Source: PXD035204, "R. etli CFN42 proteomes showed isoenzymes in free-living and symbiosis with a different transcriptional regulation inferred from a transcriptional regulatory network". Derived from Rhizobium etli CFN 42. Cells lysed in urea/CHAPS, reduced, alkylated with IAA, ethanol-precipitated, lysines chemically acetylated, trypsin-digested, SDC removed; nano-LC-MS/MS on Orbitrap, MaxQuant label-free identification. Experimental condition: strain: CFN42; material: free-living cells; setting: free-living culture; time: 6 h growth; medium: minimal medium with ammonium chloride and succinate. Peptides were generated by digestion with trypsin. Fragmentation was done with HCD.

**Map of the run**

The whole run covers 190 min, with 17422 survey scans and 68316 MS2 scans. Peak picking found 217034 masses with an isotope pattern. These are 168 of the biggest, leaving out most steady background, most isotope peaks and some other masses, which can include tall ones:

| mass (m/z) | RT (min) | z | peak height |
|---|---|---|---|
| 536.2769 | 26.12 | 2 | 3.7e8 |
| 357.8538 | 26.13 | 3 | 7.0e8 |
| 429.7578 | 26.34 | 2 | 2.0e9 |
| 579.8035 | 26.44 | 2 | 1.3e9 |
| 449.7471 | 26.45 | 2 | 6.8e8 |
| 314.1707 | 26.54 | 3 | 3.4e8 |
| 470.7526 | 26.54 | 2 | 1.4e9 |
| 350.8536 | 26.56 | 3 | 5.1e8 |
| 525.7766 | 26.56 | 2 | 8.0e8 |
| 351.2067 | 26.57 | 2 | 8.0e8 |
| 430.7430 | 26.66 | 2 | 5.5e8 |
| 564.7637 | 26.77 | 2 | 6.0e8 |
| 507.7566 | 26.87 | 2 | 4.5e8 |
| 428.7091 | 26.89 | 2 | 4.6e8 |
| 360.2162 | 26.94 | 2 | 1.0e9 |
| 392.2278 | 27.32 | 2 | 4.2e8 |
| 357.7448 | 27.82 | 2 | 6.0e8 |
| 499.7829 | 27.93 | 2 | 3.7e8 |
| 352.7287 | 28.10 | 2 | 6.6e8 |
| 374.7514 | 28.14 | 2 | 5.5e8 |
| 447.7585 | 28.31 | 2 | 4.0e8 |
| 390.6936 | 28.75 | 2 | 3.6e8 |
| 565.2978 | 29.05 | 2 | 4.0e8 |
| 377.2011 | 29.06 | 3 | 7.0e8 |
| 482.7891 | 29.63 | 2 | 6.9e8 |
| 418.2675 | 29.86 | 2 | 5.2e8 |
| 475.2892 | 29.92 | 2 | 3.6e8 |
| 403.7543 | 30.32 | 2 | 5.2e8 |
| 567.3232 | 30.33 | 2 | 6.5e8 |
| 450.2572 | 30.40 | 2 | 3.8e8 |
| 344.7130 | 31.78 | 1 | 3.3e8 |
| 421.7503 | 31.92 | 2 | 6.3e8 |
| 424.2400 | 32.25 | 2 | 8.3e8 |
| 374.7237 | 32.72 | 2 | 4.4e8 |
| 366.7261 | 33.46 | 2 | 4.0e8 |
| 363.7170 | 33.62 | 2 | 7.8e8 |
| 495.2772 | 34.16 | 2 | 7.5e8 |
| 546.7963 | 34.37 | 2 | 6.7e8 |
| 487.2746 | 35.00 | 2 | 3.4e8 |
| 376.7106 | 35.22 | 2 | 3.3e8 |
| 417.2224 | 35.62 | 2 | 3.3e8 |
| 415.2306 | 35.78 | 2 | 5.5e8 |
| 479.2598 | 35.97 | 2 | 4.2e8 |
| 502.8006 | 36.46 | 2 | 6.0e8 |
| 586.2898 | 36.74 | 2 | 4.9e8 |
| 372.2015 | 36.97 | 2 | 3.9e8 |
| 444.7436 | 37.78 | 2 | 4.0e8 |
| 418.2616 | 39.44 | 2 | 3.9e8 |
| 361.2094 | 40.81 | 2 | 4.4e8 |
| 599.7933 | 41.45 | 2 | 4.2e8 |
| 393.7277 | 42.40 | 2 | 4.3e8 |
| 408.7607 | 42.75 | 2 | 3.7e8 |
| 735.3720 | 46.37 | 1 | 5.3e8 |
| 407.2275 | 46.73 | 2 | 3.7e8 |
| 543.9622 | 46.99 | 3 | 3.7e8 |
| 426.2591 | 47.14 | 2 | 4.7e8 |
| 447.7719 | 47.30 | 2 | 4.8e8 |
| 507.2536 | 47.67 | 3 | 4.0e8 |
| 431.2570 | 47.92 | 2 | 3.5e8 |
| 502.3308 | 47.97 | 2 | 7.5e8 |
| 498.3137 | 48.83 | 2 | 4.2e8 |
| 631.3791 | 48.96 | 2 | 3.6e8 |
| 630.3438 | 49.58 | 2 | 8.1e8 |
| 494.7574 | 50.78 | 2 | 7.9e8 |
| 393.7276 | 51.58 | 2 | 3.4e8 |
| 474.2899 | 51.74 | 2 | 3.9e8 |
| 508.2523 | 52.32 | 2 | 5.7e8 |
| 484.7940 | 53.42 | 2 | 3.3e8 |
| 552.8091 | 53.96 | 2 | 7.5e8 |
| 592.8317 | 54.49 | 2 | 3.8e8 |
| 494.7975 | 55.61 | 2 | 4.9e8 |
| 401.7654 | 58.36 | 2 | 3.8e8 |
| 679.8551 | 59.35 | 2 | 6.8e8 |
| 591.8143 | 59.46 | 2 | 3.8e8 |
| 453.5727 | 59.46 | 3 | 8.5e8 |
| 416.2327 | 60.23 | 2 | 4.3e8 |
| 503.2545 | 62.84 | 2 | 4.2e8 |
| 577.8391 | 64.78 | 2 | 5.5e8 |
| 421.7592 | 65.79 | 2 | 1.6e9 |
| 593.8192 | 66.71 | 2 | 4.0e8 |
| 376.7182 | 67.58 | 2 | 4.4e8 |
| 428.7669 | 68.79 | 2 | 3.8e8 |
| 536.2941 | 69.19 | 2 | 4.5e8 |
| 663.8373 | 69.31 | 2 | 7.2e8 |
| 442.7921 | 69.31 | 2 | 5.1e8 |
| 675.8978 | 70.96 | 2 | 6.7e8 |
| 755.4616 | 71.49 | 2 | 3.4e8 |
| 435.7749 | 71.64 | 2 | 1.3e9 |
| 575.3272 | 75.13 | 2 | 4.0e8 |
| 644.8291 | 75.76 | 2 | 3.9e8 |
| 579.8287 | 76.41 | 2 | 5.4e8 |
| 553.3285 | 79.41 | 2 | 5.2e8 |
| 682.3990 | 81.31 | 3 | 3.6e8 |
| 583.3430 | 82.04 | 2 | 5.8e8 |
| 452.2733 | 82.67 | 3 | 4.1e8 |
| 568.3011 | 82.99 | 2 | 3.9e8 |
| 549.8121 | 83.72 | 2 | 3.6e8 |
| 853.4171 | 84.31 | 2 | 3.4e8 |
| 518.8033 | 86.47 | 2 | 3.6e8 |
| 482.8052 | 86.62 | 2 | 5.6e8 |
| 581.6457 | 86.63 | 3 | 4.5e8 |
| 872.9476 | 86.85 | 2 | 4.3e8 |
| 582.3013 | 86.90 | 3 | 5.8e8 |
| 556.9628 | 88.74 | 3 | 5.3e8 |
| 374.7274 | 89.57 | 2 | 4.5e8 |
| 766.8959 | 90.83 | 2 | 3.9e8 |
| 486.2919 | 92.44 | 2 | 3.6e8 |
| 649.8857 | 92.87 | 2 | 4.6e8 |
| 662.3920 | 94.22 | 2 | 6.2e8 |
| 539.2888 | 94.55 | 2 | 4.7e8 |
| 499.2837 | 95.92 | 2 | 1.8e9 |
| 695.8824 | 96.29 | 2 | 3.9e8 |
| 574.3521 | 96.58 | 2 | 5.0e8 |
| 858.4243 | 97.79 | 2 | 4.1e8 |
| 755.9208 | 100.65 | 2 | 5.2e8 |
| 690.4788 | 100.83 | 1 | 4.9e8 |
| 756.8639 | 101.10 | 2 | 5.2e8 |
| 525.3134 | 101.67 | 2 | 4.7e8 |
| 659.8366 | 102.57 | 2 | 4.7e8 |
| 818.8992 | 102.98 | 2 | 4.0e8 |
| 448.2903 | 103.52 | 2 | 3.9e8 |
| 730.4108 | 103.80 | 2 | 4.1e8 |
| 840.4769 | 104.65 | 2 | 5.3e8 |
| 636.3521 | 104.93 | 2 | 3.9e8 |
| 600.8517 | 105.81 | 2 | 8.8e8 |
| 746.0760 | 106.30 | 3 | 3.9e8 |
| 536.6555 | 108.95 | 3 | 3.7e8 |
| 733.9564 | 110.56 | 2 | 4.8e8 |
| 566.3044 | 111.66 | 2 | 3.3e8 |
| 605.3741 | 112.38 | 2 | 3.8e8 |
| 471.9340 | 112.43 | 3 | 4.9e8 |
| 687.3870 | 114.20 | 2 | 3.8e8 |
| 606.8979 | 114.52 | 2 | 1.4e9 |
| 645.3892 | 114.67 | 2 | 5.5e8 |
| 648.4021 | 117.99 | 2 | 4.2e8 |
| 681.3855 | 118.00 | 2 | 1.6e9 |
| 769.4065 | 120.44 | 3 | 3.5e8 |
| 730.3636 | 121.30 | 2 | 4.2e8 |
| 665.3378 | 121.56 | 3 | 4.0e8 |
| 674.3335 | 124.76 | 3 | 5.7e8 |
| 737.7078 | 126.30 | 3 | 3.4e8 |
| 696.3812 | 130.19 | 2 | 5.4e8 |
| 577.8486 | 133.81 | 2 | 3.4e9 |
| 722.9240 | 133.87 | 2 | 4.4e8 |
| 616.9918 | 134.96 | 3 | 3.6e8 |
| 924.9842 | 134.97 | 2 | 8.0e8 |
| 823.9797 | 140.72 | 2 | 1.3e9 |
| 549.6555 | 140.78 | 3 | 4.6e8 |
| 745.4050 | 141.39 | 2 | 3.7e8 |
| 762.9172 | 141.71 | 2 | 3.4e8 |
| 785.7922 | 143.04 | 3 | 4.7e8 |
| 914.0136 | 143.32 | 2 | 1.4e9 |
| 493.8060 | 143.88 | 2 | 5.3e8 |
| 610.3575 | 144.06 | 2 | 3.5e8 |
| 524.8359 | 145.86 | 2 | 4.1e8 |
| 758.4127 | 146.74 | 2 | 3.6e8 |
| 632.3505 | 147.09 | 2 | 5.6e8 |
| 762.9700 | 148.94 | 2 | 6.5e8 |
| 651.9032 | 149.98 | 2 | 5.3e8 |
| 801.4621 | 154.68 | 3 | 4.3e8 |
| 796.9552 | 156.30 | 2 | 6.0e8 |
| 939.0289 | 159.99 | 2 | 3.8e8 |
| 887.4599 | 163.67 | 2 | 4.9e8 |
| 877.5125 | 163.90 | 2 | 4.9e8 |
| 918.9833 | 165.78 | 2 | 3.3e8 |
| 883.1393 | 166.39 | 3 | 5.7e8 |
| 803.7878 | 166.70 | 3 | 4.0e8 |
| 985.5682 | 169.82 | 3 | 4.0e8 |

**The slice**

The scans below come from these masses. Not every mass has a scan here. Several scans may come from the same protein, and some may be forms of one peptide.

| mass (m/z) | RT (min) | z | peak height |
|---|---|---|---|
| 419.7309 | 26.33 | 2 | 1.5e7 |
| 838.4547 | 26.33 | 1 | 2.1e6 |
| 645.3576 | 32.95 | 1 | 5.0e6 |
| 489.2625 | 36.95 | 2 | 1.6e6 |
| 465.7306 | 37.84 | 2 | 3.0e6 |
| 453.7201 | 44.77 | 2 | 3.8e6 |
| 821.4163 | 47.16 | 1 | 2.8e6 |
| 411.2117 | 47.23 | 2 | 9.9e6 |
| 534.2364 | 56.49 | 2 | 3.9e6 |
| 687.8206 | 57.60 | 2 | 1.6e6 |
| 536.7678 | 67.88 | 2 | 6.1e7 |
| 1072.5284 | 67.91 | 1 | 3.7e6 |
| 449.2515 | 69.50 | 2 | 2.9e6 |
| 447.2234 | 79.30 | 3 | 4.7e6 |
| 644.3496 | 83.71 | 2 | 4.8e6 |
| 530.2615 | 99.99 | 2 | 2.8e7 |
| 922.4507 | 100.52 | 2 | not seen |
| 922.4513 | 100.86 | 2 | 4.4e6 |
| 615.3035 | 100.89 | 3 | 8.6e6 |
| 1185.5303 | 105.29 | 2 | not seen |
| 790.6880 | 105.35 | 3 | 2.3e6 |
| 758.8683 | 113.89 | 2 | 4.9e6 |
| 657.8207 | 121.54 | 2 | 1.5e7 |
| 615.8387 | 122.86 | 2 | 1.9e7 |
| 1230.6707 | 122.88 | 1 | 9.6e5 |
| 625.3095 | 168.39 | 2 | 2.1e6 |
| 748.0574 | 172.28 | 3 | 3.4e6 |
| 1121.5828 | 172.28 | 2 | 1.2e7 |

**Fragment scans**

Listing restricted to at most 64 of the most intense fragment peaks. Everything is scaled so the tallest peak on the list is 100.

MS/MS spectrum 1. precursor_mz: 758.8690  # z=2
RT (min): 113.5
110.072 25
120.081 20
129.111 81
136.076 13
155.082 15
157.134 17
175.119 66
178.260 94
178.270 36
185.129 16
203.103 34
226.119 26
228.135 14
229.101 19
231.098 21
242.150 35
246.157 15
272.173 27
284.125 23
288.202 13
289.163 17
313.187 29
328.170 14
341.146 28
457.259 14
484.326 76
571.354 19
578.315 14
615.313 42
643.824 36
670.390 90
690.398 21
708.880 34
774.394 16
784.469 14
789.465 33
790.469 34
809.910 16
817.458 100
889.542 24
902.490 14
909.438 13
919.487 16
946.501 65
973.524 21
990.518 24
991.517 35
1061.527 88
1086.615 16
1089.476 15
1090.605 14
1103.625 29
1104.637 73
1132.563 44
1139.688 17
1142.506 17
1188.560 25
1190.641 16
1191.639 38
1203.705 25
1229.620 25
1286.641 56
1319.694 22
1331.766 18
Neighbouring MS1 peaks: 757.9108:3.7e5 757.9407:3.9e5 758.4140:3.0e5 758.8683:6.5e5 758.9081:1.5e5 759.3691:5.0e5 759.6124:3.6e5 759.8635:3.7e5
Assignment: TEGPADEFGEPVLR
Confidence: near certain
Assigned peaks: y(1) 175.12; y(2) 288.20; y(4) 484.33; y(6) 670.39; y(7) 817.46; y(8) 946.50; y(9) 1061.53; y(10) 1132.56; y(11) 1229.62; y(11)^2 615.31; y(12) 1286.64; y(12)^2 643.82; b(2) 231.10; a(2) 203.10; int GPA 226.12; int EGP 284.13; int GPAD 341.15; imm(F) 120.08

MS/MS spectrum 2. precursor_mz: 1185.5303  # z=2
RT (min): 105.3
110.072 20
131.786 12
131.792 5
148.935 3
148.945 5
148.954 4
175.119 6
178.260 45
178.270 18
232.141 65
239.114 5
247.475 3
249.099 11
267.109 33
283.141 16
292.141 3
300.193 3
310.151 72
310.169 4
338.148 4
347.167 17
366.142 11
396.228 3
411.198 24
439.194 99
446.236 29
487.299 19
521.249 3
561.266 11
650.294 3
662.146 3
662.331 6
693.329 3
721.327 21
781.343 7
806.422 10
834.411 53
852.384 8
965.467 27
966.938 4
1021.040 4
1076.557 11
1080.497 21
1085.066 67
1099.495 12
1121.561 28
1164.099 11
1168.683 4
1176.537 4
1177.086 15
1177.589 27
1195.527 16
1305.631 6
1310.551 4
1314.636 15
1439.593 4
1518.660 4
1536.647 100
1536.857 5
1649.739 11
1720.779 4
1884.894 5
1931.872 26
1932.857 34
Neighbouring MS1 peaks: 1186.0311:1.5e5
Assignment: TAHEPNALPEDDDLAGYDVN(+0.98)GR
Confidence: near certain
Assigned peaks: y(1) 175.12; y(2) 232.14; y(3) 347.17; y(4) 446.24; y(5) 561.27; y(7) 781.34; y(8) 852.38; y(9) 965.47; y(10) 1080.50; y(11) 1195.53; y(12) 1310.55; y(13) 1439.59; y(14) 1536.65; y(15) 1649.74; y(16) 1720.78; y(18) 1931.87; y(20)^2 1099.50; b(3) 310.15; b(4) 439.19; b(6) 650.29; b(7) 721.33; b(8) 834.41; b(14) 1518.66; b(3)-18 292.14; a(4) 411.20; a(7) 693.33; a(8) 806.42; parent-18^2 1176.54; int HE-28 239.11; int HE-18 249.10; int HE 267.11; int PNA 283.14; int AHE 338.15; int PNAL 396.23; imm(H) 110.07

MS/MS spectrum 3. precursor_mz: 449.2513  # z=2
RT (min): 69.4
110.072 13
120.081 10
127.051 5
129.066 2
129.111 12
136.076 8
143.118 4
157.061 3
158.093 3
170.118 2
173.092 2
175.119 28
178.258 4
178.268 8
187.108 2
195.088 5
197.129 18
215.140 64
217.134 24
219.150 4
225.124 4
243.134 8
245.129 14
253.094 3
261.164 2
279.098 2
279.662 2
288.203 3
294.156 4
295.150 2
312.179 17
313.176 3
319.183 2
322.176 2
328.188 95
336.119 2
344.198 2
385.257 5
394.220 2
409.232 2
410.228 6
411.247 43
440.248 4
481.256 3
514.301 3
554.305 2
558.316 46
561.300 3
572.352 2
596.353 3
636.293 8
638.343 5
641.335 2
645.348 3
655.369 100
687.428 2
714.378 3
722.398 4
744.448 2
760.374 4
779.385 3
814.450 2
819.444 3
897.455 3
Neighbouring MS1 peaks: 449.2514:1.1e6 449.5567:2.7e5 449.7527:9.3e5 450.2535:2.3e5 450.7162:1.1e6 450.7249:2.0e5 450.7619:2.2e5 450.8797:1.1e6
Assignment: ELPFVHR
Confidence: very likely
Assigned peaks: y(1) 175.12; y(2) 312.18; y(3) 411.25; y(4) 558.32; y(4)^2 279.66; y(5) 655.37; y(5)^2 328.19; b(2) 243.13; y(1)-17 158.09; y(2)-17 295.15; y(3)-17 394.22; y(5)-17 638.34; b(2)-18 225.12; b(3)-18 322.18; a(2) 215.14; parent-18^2 440.25; int PF-28 217.13; int PF 245.13; int PFV 344.20; int PFVH 481.26; imm(H) 110.07; imm(F) 120.08

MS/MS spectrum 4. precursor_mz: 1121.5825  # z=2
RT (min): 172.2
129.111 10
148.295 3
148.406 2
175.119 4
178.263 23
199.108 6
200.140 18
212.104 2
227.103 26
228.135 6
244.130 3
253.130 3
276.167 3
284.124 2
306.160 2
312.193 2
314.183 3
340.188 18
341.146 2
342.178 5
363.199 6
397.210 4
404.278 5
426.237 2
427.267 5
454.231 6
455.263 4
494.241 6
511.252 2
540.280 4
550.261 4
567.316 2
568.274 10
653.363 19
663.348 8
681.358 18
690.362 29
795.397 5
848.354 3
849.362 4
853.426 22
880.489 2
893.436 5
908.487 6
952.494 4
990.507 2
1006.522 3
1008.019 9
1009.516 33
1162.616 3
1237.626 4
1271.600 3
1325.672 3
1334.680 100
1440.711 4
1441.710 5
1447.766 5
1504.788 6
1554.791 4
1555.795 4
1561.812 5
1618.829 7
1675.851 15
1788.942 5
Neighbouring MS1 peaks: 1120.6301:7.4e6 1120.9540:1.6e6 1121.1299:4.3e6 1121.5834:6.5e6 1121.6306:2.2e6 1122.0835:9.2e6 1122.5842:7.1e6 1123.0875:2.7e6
Assignment: NIPELGGGGLPDIGVYPVMSTR
Confidence: near certain
Assigned peaks: y(1) 175.12; y(2) 276.17; y(3) 363.20; y(4) 494.24; y(6) 690.36; y(7) 853.43; y(8) 952.49; y(9) 1009.52; y(11) 1237.63; y(12) 1334.68; y(13) 1447.77; y(14) 1504.79; y(15) 1561.81; y(16) 1618.83; y(17) 1675.85; y(18) 1788.94; y(20)^2 1008.02; b(2) 228.14; b(4) 454.23; b(5) 567.32; b(7) 681.36; b(9) 795.40; b(10) 908.49; b(7)-18 663.35; a(2) 200.14; a(4) 426.24; a(7) 653.36; a(10) 880.49; int PE-28 199.11; int PE 227.10; int IPE 340.19; int PELG 397.21; int PELGGG 511.25

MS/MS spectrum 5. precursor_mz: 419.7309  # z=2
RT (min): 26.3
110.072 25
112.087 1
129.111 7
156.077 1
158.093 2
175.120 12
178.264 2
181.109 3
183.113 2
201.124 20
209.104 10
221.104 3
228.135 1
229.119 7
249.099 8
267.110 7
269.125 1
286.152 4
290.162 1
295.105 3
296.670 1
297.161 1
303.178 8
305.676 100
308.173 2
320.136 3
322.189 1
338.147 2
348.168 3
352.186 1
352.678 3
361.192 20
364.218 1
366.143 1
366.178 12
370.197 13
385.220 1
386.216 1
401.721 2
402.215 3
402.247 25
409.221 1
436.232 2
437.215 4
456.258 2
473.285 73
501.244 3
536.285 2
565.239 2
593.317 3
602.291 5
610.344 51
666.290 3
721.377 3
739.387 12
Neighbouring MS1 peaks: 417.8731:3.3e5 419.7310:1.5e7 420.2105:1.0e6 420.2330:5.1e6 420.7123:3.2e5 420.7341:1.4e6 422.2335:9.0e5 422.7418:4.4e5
Assignment: VEHAVQR
Confidence: near certain
Assigned peaks: y(1) 175.12; y(2) 303.18; y(3) 402.25; y(4) 473.29; y(5) 610.34; y(5)^2 305.68; y(6) 739.39; y(6)^2 370.20; b(2) 229.12; b(3) 366.18; b(4) 437.22; b(5) 536.29; y(1)-17 158.09; y(2)-17 286.15; y(3)-17 385.22; y(4)-17 456.26; y(5)-17 593.32; y(5)-17^2 297.16; y(6)-18 721.38; y(6)-18^2 361.19; b(3)-18 348.17; a(2) 201.12; a(4) 409.22; int HA-28 181.11; int HA 209.10; int VQ 228.14; int EH-18 249.10; int EH 267.11; int HAV 308.17; int EHA-18 320.14; int EHA 338.15; int HAVQ 436.23; imm(H) 110.07; imm(R-17) 112.09

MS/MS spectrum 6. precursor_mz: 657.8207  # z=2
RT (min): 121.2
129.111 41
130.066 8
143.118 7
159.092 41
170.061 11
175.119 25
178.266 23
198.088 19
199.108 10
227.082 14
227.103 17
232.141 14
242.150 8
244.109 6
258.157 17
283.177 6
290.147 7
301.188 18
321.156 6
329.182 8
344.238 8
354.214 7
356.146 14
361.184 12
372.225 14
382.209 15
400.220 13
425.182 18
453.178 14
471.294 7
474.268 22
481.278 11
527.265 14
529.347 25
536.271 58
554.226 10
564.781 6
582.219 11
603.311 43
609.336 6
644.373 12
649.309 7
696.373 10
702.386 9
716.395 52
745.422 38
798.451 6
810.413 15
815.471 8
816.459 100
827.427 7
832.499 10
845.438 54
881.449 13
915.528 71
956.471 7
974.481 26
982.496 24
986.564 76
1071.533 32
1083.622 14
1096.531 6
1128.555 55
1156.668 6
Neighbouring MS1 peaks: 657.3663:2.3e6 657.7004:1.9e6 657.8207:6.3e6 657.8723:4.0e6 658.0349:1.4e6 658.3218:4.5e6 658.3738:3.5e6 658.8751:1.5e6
Assignment: WGPEEIELADR
Confidence: near certain
Assigned peaks: y(1) 175.12; y(2) 290.15; y(3) 361.18; y(4) 474.27; y(5) 603.31; y(6) 716.40; y(7) 845.44; y(8) 974.48; y(9) 1071.53; y(9)^2 536.27; y(10) 1128.56; y(10)^2 564.78; b(2) 244.11; y(7)-18 827.43; y(8)-18 956.47; y(9)-18^2 527.27; parent-17^2 649.31; int PEE 356.15; imm(W) 159.09
Further peaks fit a co-eluting peptide: GTGLAVATDGLALR, 2+, precursor 657.87. Ions: b(4) 329.18; b(5) 400.22; y(5) 529.35; y(6) 644.37; y(7) 745.42; y(8) 816.46; y(9) 915.53; y(10) 986.56; y(12) 1156.67

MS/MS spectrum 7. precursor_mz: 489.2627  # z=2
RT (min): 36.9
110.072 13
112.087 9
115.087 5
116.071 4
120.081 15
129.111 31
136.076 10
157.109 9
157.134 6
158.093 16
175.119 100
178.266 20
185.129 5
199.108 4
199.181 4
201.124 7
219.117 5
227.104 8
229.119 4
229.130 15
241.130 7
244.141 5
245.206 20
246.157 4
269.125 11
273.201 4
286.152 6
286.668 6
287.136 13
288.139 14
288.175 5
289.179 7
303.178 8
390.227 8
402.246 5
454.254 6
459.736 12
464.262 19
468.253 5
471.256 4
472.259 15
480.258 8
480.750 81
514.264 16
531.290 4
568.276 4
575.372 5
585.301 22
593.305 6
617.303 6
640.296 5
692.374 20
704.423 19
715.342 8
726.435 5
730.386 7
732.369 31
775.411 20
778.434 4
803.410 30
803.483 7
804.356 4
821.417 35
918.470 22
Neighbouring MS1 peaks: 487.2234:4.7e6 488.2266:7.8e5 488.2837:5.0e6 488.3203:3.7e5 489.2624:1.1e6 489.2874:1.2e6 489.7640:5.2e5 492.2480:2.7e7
Assignment: REVEAFAR
Confidence: near certain
Assigned peaks: y(1) 175.12; y(2) 246.16; y(4) 464.26; y(5) 593.31; y(6) 692.37; y(7) 821.42; b(2) 286.15; b(4) 514.26; b(5) 585.30; b(6) 732.37; b(7) 803.41; y(1)-18 157.11; y(1)-17 158.09; y(2)-17 229.13; b(2)-17 269.13; b(5)-17 568.28; b(6)-17 715.34; a(7) 775.41; parent-18^2 480.26; parent-17^2 480.75; int EV-28 201.12; int EV 229.12; imm(R-17) 112.09; imm(F) 120.08

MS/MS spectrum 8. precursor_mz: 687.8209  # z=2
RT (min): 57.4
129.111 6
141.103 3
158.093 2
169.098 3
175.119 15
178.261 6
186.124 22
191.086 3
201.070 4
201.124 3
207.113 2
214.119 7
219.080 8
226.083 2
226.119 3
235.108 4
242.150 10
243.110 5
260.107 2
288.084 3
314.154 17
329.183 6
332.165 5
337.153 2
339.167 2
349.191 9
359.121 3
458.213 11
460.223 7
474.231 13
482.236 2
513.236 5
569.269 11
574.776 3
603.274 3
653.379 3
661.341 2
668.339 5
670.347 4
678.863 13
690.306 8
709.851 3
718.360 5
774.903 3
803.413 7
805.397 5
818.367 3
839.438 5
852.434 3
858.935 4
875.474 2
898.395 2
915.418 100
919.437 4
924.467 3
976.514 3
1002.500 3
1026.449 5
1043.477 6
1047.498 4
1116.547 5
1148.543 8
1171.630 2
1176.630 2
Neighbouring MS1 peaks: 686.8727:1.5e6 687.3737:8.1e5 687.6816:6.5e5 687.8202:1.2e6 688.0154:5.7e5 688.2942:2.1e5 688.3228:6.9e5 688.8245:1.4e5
Assignment: MSLQPQSEPSDR
Confidence: near certain
Assigned peaks: y(1) 175.12; y(4) 474.23; y(5) 603.27; y(6) 690.31; y(7) 818.37; y(8) 915.42; y(8)^2 458.21; y(9) 1043.48; b(2) 219.08; b(3) 332.17; b(4) 460.22; y(1)-17 158.09; y(8)-17 898.40; y(9)-17 1026.45; y(9)-18^2 513.24; b(2)-18 201.07; b(3)-18 314.15; a(2) 191.09; int SL 201.12; int QP 226.12; int LQ 242.15; int SLQ 329.18

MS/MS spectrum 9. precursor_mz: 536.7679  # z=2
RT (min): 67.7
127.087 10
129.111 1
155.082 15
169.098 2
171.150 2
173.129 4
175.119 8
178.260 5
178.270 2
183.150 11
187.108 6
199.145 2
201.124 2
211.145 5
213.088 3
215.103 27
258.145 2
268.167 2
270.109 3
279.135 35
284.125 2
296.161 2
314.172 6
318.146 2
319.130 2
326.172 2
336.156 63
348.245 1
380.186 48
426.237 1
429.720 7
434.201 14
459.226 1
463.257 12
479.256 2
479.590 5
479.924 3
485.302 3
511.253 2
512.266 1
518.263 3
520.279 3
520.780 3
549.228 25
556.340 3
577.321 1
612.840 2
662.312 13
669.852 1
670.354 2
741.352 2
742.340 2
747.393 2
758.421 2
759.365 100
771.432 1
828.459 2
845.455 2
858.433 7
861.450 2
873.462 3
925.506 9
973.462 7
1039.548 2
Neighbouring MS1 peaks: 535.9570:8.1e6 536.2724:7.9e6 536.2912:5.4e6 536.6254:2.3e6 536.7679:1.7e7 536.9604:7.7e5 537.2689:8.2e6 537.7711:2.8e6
Assignment: VDVPIDSGDR
Confidence: near certain
Assigned peaks: y(1) 175.12; y(4) 434.20; y(5) 549.23; y(6) 662.31; y(7) 759.37; y(7)^2 380.19; y(8) 858.43; y(8)^2 429.72; y(9) 973.46; b(2) 215.10; b(3) 314.17; y(7)-18 741.35; y(7)-17 742.34; b(3)-18 296.16; a(2) 187.11; int PI-28 183.15; int PI 211.15; int PID 326.17

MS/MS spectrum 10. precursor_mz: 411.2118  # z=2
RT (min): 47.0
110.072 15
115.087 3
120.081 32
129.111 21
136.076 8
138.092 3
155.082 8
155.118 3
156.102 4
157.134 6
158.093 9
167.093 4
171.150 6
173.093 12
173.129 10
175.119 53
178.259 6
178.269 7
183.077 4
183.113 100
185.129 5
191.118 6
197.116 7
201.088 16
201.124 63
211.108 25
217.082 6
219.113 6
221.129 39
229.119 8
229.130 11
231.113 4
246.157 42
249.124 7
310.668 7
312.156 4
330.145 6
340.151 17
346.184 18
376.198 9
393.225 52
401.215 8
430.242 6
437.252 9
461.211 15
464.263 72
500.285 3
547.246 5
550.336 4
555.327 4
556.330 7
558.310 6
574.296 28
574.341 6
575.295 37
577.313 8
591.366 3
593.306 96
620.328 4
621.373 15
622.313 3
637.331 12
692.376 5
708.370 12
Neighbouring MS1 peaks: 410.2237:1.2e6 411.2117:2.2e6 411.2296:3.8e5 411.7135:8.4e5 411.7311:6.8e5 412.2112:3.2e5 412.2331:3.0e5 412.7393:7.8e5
Compared with scan 7, the neutral mass is about 156.10 Da lighter. Shared peaks include that scan's y(1), y(2), y(4), y(5) and y(6).
Assignment: EVEAFAR
Confidence: near certain
Assigned peaks: y(1) 175.12; y(2) 246.16; y(3) 393.23; y(4) 464.26; y(5) 593.31; y(6) 692.38; b(2) 229.12; y(1)-17 158.09; y(2)-17 229.13; y(3)-17 376.20; y(5)-18 575.30; b(2)-18 211.11; b(3)-18 340.15; a(2) 201.12; int EA-28 173.09; int EA-18 183.08; int AF-28 191.12; int EA 201.09; int AF 219.11; imm(F) 120.08

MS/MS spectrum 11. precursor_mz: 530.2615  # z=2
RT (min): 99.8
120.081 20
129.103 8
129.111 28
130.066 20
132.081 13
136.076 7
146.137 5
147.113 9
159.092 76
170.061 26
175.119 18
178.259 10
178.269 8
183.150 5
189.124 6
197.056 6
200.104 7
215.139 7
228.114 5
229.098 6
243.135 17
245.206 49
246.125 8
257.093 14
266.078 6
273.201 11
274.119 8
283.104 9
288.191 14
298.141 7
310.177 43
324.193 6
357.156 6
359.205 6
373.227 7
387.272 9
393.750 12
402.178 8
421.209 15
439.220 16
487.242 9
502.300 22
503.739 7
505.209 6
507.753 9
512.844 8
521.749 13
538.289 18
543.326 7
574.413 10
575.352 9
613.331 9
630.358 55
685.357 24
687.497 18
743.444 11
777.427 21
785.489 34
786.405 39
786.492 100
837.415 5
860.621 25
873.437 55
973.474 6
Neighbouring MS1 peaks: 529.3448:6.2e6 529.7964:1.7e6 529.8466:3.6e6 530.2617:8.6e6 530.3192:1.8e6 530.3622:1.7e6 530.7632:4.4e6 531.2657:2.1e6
Assignment: WSTFVEYK
Confidence: near certain
Assigned peaks: y(1) 147.11; y(2) 310.18; y(3) 439.22; y(4) 538.29; y(5) 685.36; y(6) 786.41; y(7) 873.44; b(2) 274.12; y(1)-18 129.10; y(3)-18 421.21; b(3)-18 357.16; a(2) 246.13; parent-17^2 521.75; imm(F) 120.08; imm(Y) 136.08; imm(W) 159.09

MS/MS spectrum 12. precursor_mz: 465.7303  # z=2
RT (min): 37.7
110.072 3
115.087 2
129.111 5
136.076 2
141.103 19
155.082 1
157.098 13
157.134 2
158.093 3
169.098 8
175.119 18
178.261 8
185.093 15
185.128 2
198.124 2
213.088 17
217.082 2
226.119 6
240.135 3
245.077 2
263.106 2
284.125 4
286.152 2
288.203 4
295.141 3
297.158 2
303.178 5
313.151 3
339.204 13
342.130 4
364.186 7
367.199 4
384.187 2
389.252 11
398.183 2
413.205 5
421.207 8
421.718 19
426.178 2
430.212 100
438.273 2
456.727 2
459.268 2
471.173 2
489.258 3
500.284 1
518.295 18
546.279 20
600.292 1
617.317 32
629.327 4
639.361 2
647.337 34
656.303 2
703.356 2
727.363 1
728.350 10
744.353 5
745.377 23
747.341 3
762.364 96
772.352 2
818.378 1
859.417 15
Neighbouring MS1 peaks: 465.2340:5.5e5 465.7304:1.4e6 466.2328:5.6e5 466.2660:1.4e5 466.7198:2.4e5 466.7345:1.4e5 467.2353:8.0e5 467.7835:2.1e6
Assignment: APDEETLR
Confidence: near certain
Assigned peaks: y(1) 175.12; y(2) 288.20; y(3) 389.25; y(4) 518.30; y(5) 647.34; y(6) 762.36; y(7) 859.42; y(7)^2 430.21; b(2) 169.10; b(3) 284.13; y(1)-17 158.09; y(4)-18 500.28; y(5)-18 629.33; y(6)-18 744.35; y(7)-18^2 421.21; a(2) 141.10; parent-18^2 456.73; int PD 213.09; int DE-28 217.08; int DE 245.08; int PDE 342.13; int PDEE 471.17
Further peaks fit a co-eluting peptide: SPQAGWQR, 2+, precursor 465.23. Ions: b(2) 185.09; y(2) 303.18; b(3) 313.15; b(4) 384.19; y(3) 489.26; y(4) 546.28; y(5) 617.32; y(6) 745.38

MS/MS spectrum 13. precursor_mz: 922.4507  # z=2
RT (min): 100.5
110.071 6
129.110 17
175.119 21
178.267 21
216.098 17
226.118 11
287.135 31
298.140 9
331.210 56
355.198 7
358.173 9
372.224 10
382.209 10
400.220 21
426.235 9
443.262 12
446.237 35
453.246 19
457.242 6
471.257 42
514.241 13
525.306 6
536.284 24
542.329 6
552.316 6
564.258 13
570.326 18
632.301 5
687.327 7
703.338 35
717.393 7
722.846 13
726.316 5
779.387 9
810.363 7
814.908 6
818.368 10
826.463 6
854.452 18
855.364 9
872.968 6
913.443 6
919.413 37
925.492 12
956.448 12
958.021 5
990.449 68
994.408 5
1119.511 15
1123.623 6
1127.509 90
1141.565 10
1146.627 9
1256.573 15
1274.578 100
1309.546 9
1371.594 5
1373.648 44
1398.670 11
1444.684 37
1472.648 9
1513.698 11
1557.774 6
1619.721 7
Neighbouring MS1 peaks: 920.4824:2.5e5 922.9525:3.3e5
Assignment: SGAALAVFHATDAADDGVR
Confidence: near certain
Assigned peaks: y(1) 175.12; y(3) 331.21; y(4) 446.24; y(6) 632.30; y(7) 703.34; y(8) 818.37; y(9) 919.41; y(10) 990.45; y(11) 1127.51; y(11)^2 564.26; y(12) 1274.58; y(13) 1373.65; y(13)^2 687.33; y(14) 1444.68; y(14)^2 722.85; y(15) 1557.77; y(15)^2 779.39; y(16)^2 814.91; b(3) 216.10; b(4) 287.14; b(5) 400.22; b(6) 471.26; b(7) 570.33; b(8) 717.39; b(9) 854.45; b(10) 925.49; b(12) 1141.57; b(15) 1398.67; b(16) 1513.70; y(12)-18 1256.57; b(5)-18 382.21; b(6)-18 453.25; b(7)-18 552.32; a(5) 372.22; a(6) 443.26; a(7) 542.33; a(9) 826.46; parent-18^2 913.44; imm(H) 110.07

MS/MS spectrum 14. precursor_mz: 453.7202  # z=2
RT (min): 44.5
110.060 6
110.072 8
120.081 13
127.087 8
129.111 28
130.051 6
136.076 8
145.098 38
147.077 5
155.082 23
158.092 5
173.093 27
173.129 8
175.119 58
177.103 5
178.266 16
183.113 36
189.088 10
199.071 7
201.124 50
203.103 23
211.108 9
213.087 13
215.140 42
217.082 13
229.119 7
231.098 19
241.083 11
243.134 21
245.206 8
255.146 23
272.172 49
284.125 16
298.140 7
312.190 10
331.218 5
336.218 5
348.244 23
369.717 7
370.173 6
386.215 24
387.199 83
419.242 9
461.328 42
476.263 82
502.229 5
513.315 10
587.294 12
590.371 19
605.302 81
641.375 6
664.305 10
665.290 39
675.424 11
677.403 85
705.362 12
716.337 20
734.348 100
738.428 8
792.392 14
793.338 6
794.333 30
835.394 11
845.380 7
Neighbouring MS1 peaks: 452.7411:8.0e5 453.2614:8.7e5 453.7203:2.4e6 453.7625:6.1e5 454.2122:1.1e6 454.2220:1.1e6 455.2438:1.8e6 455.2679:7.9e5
Assignment: ATEEGFPR
Confidence: near certain
Assigned peaks: y(1) 175.12; y(2) 272.17; y(3) 419.24; y(4) 476.26; y(5) 605.30; y(6) 734.35; y(7) 835.39; b(2) 173.09; y(1)-17 158.09; y(2)-17 255.15; y(5)-18 587.29; y(6)-18 716.34; b(2)-18 155.08; b(3)-18 284.13; a(2) 145.10; int TE-28 203.10; int TE-18 213.09; int TE 231.10; imm(F) 120.08

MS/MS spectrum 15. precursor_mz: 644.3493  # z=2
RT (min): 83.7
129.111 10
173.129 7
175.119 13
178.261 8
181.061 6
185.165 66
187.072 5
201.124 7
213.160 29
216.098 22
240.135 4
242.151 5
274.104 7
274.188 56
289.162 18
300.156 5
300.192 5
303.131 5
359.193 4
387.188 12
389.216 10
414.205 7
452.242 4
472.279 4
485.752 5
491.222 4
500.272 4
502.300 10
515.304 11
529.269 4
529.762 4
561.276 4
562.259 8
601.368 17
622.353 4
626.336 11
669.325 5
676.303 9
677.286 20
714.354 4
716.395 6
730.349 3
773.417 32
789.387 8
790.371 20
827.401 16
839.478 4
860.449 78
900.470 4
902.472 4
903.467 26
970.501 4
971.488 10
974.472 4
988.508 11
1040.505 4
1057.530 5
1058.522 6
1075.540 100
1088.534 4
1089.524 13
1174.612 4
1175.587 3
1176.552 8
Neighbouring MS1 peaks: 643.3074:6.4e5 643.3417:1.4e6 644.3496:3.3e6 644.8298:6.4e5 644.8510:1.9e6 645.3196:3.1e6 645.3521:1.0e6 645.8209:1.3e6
Assignment: LVSQSGDVIDVR
Confidence: near certain
Assigned peaks: y(1) 175.12; y(2) 274.19; y(3) 389.22; y(4) 502.30; y(5) 601.37; y(6) 716.40; y(7) 773.42; y(8) 860.45; y(9) 988.51; y(10) 1075.54; y(11) 1174.61; b(2) 213.16; b(3) 300.19; y(9)-18 970.50; y(9)-17 971.49; y(9)-18^2 485.75; y(10)-18 1057.53; y(10)-17 1058.52; y(10)-18^2 529.27; y(10)-17^2 529.76; b(7)-18 669.33; a(2) 185.17; int SQ 216.10; int SQS 303.13

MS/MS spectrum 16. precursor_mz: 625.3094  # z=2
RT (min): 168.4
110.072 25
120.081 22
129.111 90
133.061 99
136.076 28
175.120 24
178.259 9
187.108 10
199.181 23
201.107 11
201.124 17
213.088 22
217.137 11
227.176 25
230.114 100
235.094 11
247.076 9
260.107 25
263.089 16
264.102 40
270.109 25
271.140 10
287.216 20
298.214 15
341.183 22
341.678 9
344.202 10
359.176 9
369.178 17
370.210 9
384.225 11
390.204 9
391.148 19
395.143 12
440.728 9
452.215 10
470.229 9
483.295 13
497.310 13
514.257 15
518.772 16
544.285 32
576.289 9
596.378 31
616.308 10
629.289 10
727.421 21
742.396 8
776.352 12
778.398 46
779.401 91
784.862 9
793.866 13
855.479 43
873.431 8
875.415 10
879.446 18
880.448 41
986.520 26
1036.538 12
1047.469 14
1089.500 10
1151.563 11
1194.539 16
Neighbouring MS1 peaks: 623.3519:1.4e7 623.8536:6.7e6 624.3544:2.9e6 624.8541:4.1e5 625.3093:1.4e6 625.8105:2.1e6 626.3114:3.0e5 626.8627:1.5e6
Assignment: LLAAQVMQMMN
Confidence: near certain
Assigned peaks: y(1) 133.06; y(2) 264.10; y(3) 395.14; b(2) 227.18; b(3) 298.21; b(5) 497.31; b(6) 596.38; b(7) 727.42; b(8) 855.48; b(9) 986.52; y(2)-17 247.08; a(2) 199.18; parent-18^2 616.31; int AAQ 271.14; int QVM 359.18; int AAQV 370.21; int LAAQ 384.23; int MQM 391.15

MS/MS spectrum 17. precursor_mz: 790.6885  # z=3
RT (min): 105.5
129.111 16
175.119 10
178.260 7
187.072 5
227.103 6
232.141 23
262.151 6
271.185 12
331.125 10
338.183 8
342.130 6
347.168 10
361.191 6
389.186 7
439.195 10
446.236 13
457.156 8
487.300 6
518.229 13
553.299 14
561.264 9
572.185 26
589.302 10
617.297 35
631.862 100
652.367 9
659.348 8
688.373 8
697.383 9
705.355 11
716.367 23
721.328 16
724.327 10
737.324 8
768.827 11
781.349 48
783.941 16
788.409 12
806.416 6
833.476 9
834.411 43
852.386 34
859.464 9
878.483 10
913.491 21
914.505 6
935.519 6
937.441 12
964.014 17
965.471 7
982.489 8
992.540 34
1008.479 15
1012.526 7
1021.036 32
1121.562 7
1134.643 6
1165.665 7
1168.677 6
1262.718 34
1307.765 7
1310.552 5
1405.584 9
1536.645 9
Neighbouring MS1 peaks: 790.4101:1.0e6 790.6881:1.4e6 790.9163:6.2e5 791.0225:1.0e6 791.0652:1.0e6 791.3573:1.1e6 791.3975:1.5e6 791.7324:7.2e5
Same neutral mass as scan 2, at another charge and at about the same time. Shared peaks include scan 2's y(3), y(4), y(5), y(7), y(8), y(9), y(12) and y(14).
Assignment: TAHEPNALPEDDDLAGYDVN(+0.98)GR
Confidence: near certain
Assigned peaks: y(1) 175.12; y(2) 232.14; y(3) 347.17; y(4) 446.24; y(5) 561.26; y(6) 724.33; y(7) 781.35; y(8) 852.39; y(9) 965.47; y(12) 1310.55; y(14) 1536.65; y(14)^2 768.83; b(4) 439.20; b(7) 721.33; b(8) 834.41; b(13) 1405.58; a(8) 806.42; int PED 342.13; int PEDD 457.16; int PEDDD 572.19

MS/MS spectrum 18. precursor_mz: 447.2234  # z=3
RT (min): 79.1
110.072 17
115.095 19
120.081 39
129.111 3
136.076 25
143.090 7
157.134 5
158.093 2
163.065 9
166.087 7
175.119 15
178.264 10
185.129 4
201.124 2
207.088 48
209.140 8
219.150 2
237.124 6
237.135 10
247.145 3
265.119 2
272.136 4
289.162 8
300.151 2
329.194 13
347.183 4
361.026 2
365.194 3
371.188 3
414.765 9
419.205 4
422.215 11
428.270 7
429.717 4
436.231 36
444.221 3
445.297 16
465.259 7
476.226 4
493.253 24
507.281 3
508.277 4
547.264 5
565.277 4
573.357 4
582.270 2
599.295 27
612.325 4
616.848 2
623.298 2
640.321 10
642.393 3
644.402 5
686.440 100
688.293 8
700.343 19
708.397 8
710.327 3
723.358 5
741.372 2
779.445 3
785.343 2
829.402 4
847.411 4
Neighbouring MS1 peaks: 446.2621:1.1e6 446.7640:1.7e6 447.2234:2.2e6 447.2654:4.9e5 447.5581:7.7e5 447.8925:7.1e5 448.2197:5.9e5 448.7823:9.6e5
Assignment: HVQGAFTYFNR
Confidence: near certain
Assigned peaks: y(1) 175.12; y(2) 289.16; y(3) 436.23; y(4) 599.30; y(4)^2 300.15; y(5) 700.34; y(6) 847.41; b(2) 237.14; b(3) 365.19; b(4) 422.22; b(5) 493.25; b(6) 640.32; b(7) 741.37; b(7)^2 371.19; y(1)-17 158.09; y(2)-17 272.14; y(3)-17 419.21; y(4)-17 582.27; y(6)-18 829.40; b(3)-18 347.18; b(5)-17 476.23; b(6)-17 623.30; b(7)-18 723.36; a(2) 209.14; a(5) 465.26; a(6) 612.33; int TY-28 237.12; int TY 265.12; imm(H) 110.07; imm(F) 120.08; imm(Y) 136.08

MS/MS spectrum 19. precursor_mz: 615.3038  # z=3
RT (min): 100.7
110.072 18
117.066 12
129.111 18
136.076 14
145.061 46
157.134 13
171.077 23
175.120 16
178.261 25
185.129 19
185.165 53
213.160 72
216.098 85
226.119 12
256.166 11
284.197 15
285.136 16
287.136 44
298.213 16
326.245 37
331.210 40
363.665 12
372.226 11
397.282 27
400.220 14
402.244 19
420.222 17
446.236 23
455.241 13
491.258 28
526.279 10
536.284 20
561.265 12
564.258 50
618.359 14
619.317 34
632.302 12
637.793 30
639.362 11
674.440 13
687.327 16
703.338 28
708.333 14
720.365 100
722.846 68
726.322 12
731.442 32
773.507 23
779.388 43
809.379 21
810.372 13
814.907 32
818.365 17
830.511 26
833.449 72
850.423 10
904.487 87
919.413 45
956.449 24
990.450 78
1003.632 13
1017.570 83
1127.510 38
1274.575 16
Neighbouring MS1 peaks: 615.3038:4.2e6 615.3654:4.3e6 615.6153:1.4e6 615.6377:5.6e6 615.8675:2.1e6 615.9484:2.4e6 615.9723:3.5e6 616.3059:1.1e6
The same neutral mass as scan 13, at another charge and at about the same time. The peaks in common include that scan's y(10), y(11), y(11)^2, y(12), y(13)^2, y(14)^2, y(15)^2 and y(16)^2.
Assignment: SGAALAVFHATDAADDGVR
Confidence: near certain
Assigned peaks: y(1) 175.12; y(3) 331.21; y(4) 446.24; y(5) 561.27; y(6) 632.30; y(7) 703.34; y(8) 818.37; y(9) 919.41; y(10) 990.45; y(11) 1127.51; y(11)^2 564.26; y(12) 1274.58; y(12)^2 637.79; y(13)^2 687.33; y(14)^2 722.85; y(15)^2 779.39; y(16)^2 814.91; y(17)^2 850.42; b(2) 145.06; b(3) 216.10; b(4) 287.14; b(5) 400.22; a(2) 117.07; a(5) 372.23; int AL-28 157.13; int AL 185.13; int AAL 256.17; int LAV 284.20; int FH 285.14; int AVFH 455.24; imm(H) 110.07

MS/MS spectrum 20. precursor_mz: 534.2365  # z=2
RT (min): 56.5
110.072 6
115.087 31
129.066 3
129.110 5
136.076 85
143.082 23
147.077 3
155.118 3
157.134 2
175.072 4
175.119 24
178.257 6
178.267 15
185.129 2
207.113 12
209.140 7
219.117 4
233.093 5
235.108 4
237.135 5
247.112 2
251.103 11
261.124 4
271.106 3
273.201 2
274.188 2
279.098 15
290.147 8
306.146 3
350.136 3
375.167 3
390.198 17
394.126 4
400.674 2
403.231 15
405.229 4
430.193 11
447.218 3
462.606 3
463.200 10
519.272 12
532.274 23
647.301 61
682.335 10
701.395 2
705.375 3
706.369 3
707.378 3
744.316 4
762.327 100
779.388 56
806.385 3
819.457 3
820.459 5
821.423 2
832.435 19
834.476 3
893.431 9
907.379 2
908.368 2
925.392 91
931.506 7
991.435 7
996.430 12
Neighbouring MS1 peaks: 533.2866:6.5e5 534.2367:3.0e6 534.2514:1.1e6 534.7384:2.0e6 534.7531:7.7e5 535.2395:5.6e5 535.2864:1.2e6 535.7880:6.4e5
Assignment: AAYDDELDR
Confidence: near certain
Assigned peaks: y(1) 175.12; y(2) 290.15; y(3) 403.23; y(4) 532.27; y(5) 647.30; y(6) 762.33; y(7) 925.39; y(7)^2 463.20; y(8) 996.43; b(2) 143.08; b(3) 306.15; y(6)-18 744.32; y(7)-18 907.38; y(7)-17 908.37; a(2) 115.09; int AY-28 207.11; int AY 235.11; int YD-28 251.10; int YD 279.10; int AYD 350.14; int YDD 394.13; imm(Y) 136.08

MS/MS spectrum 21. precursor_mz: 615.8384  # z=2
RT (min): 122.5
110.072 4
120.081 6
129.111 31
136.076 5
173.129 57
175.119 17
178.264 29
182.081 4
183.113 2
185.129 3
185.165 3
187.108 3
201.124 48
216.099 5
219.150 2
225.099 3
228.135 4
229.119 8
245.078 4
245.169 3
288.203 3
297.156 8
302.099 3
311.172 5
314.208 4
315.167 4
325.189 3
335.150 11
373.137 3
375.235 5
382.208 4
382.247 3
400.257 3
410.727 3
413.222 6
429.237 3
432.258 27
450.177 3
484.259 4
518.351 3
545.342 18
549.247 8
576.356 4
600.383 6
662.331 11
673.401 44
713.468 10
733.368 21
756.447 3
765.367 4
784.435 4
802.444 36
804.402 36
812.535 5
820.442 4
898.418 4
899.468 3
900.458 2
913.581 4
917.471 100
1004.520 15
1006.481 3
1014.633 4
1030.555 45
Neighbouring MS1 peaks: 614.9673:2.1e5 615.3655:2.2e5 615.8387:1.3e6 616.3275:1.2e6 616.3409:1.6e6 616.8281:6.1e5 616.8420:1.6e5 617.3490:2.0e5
Assignment: SLIDEGAIGSLR
Confidence: near certain
Assigned peaks: y(1) 175.12; y(2) 288.20; y(3) 375.24; y(4) 432.26; y(5) 545.34; y(7) 673.40; y(8) 802.44; y(9) 917.47; y(10) 1030.56; b(2) 201.12; b(3) 314.21; b(4) 429.24; y(8)-18 784.44; y(9)-18 899.47; b(2)-18 183.11; a(2) 173.13; int AI 185.13; int ID 229.12; int DE 245.08; int DEG 302.10; int DEGA 373.14

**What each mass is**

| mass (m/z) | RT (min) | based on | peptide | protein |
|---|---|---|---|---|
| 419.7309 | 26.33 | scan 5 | VEHAVQR | Hypothetical conserved protein (Q2KCJ7) |
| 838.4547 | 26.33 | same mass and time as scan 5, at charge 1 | VEHAVQR | Hypothetical conserved protein (Q2KCJ7) |
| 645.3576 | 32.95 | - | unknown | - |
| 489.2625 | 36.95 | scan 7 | REVEAFAR | Probable oxidoreductase protein (Q2KDJ1) |
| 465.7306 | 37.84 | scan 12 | APDEETLR | Hypothetical conserved protein (Q2KCJ7) |
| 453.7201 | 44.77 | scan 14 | ATEEGFPR | Hypothetical conserved protein (Q2KCJ7) |
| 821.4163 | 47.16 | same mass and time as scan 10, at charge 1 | EVEAFAR | Probable oxidoreductase protein (Q2KDJ1) |
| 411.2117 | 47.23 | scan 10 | EVEAFAR | Probable oxidoreductase protein (Q2KDJ1) |
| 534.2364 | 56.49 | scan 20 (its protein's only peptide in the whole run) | AAYDDELDR | Hypothetical conserved protein (Q2KCT0) (rests on one peptide) |
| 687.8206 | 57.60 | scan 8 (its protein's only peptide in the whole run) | MSLQPQSEPSDR | Transcriptional regulator protein (Q2KBR6) (rests on one peptide) |
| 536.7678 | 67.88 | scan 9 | VDVPIDSGDR | lpxQ |
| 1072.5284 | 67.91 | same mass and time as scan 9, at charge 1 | VDVPIDSGDR | lpxQ |
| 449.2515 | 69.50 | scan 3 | ELPFVHR | Hypothetical conserved protein (Q2KCJ7) |
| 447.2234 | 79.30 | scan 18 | HVQGAFTYFNR | Probable oxidoreductase protein (Q2KDJ1) |
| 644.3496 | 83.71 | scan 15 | LVSQSGDVIDVR | Hypothetical conserved protein (Q2KCJ7) |
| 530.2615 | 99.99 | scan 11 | WSTFVEYK | lpxQ |
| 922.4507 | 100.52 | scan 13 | SGAALAVFHATDAADDGVR | Hypothetical conserved protein (Q2KDZ4) |
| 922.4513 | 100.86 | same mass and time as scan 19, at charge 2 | SGAALAVFHATDAADDGVR | Hypothetical conserved protein (Q2KDZ4) |
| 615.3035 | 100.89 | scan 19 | SGAALAVFHATDAADDGVR | Hypothetical conserved protein (Q2KDZ4) |
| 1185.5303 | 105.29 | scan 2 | TAHEPNALPEDDDLAGYDVN(+0.98)GR | Hypothetical conserved protein (Q2KDZ4) |
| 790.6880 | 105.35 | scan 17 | TAHEPNALPEDDDLAGYDVN(+0.98)GR | Hypothetical conserved protein (Q2KDZ4) |
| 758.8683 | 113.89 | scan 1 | TEGPADEFGEPVLR | Hypothetical conserved protein (Q2KCJ7) |
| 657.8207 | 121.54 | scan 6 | WGPEEIELADR | Probable oxidoreductase protein (Q2KDJ1) |
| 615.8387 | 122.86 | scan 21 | SLIDEGAIGSLR | Probable oxidoreductase protein (Q2KDJ1) |
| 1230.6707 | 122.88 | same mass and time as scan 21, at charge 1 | SLIDEGAIGSLR | Probable oxidoreductase protein (Q2KDJ1) |
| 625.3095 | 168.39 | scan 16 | LLAAQVMQMMN | Hypothetical conserved protein (Q2KDZ4) |
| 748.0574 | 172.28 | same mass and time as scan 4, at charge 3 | NIPELGGGGLPDIGVYPVMSTR | Probable oxidoreductase protein (Q2KDJ1) |
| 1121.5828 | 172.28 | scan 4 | NIPELGGGGLPDIGVYPVMSTR | Probable oxidoreductase protein (Q2KDJ1) |

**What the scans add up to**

- Scans 1, 3, 5, 12, 14 and 15: 6 peptides of Hypothetical conserved protein (RHE_CH00623, Q2KCJ7). These scans cover residues 75-88, 118-124, 160-171, 193-200, 289-295 and 340-347 of its 512 residues.
- Scans 2, 13, 16, 17 and 19: 3 peptides of Hypothetical conserved protein (RHE_CH00117, Q2KDZ4). These scans cover residues 2-23, 100-110 and 131-149 of its 229 residues.
- Scans 4, 6, 7, 10, 18 and 21: 6 peptides of Probable oxidoreductase protein (RHE_CH00272, Q2KDJ1). These scans cover residues 135-157, 164-185, 256-266 and 284-291 of its 328 residues.
- Scans 9 and 11: 2 peptides of Lipid A oxidase (Involved in formation of 2-aminogluconate) protein (lpxQ, Q2KC13). These scans cover residues 184-191 and 197-206 of its 224 residues.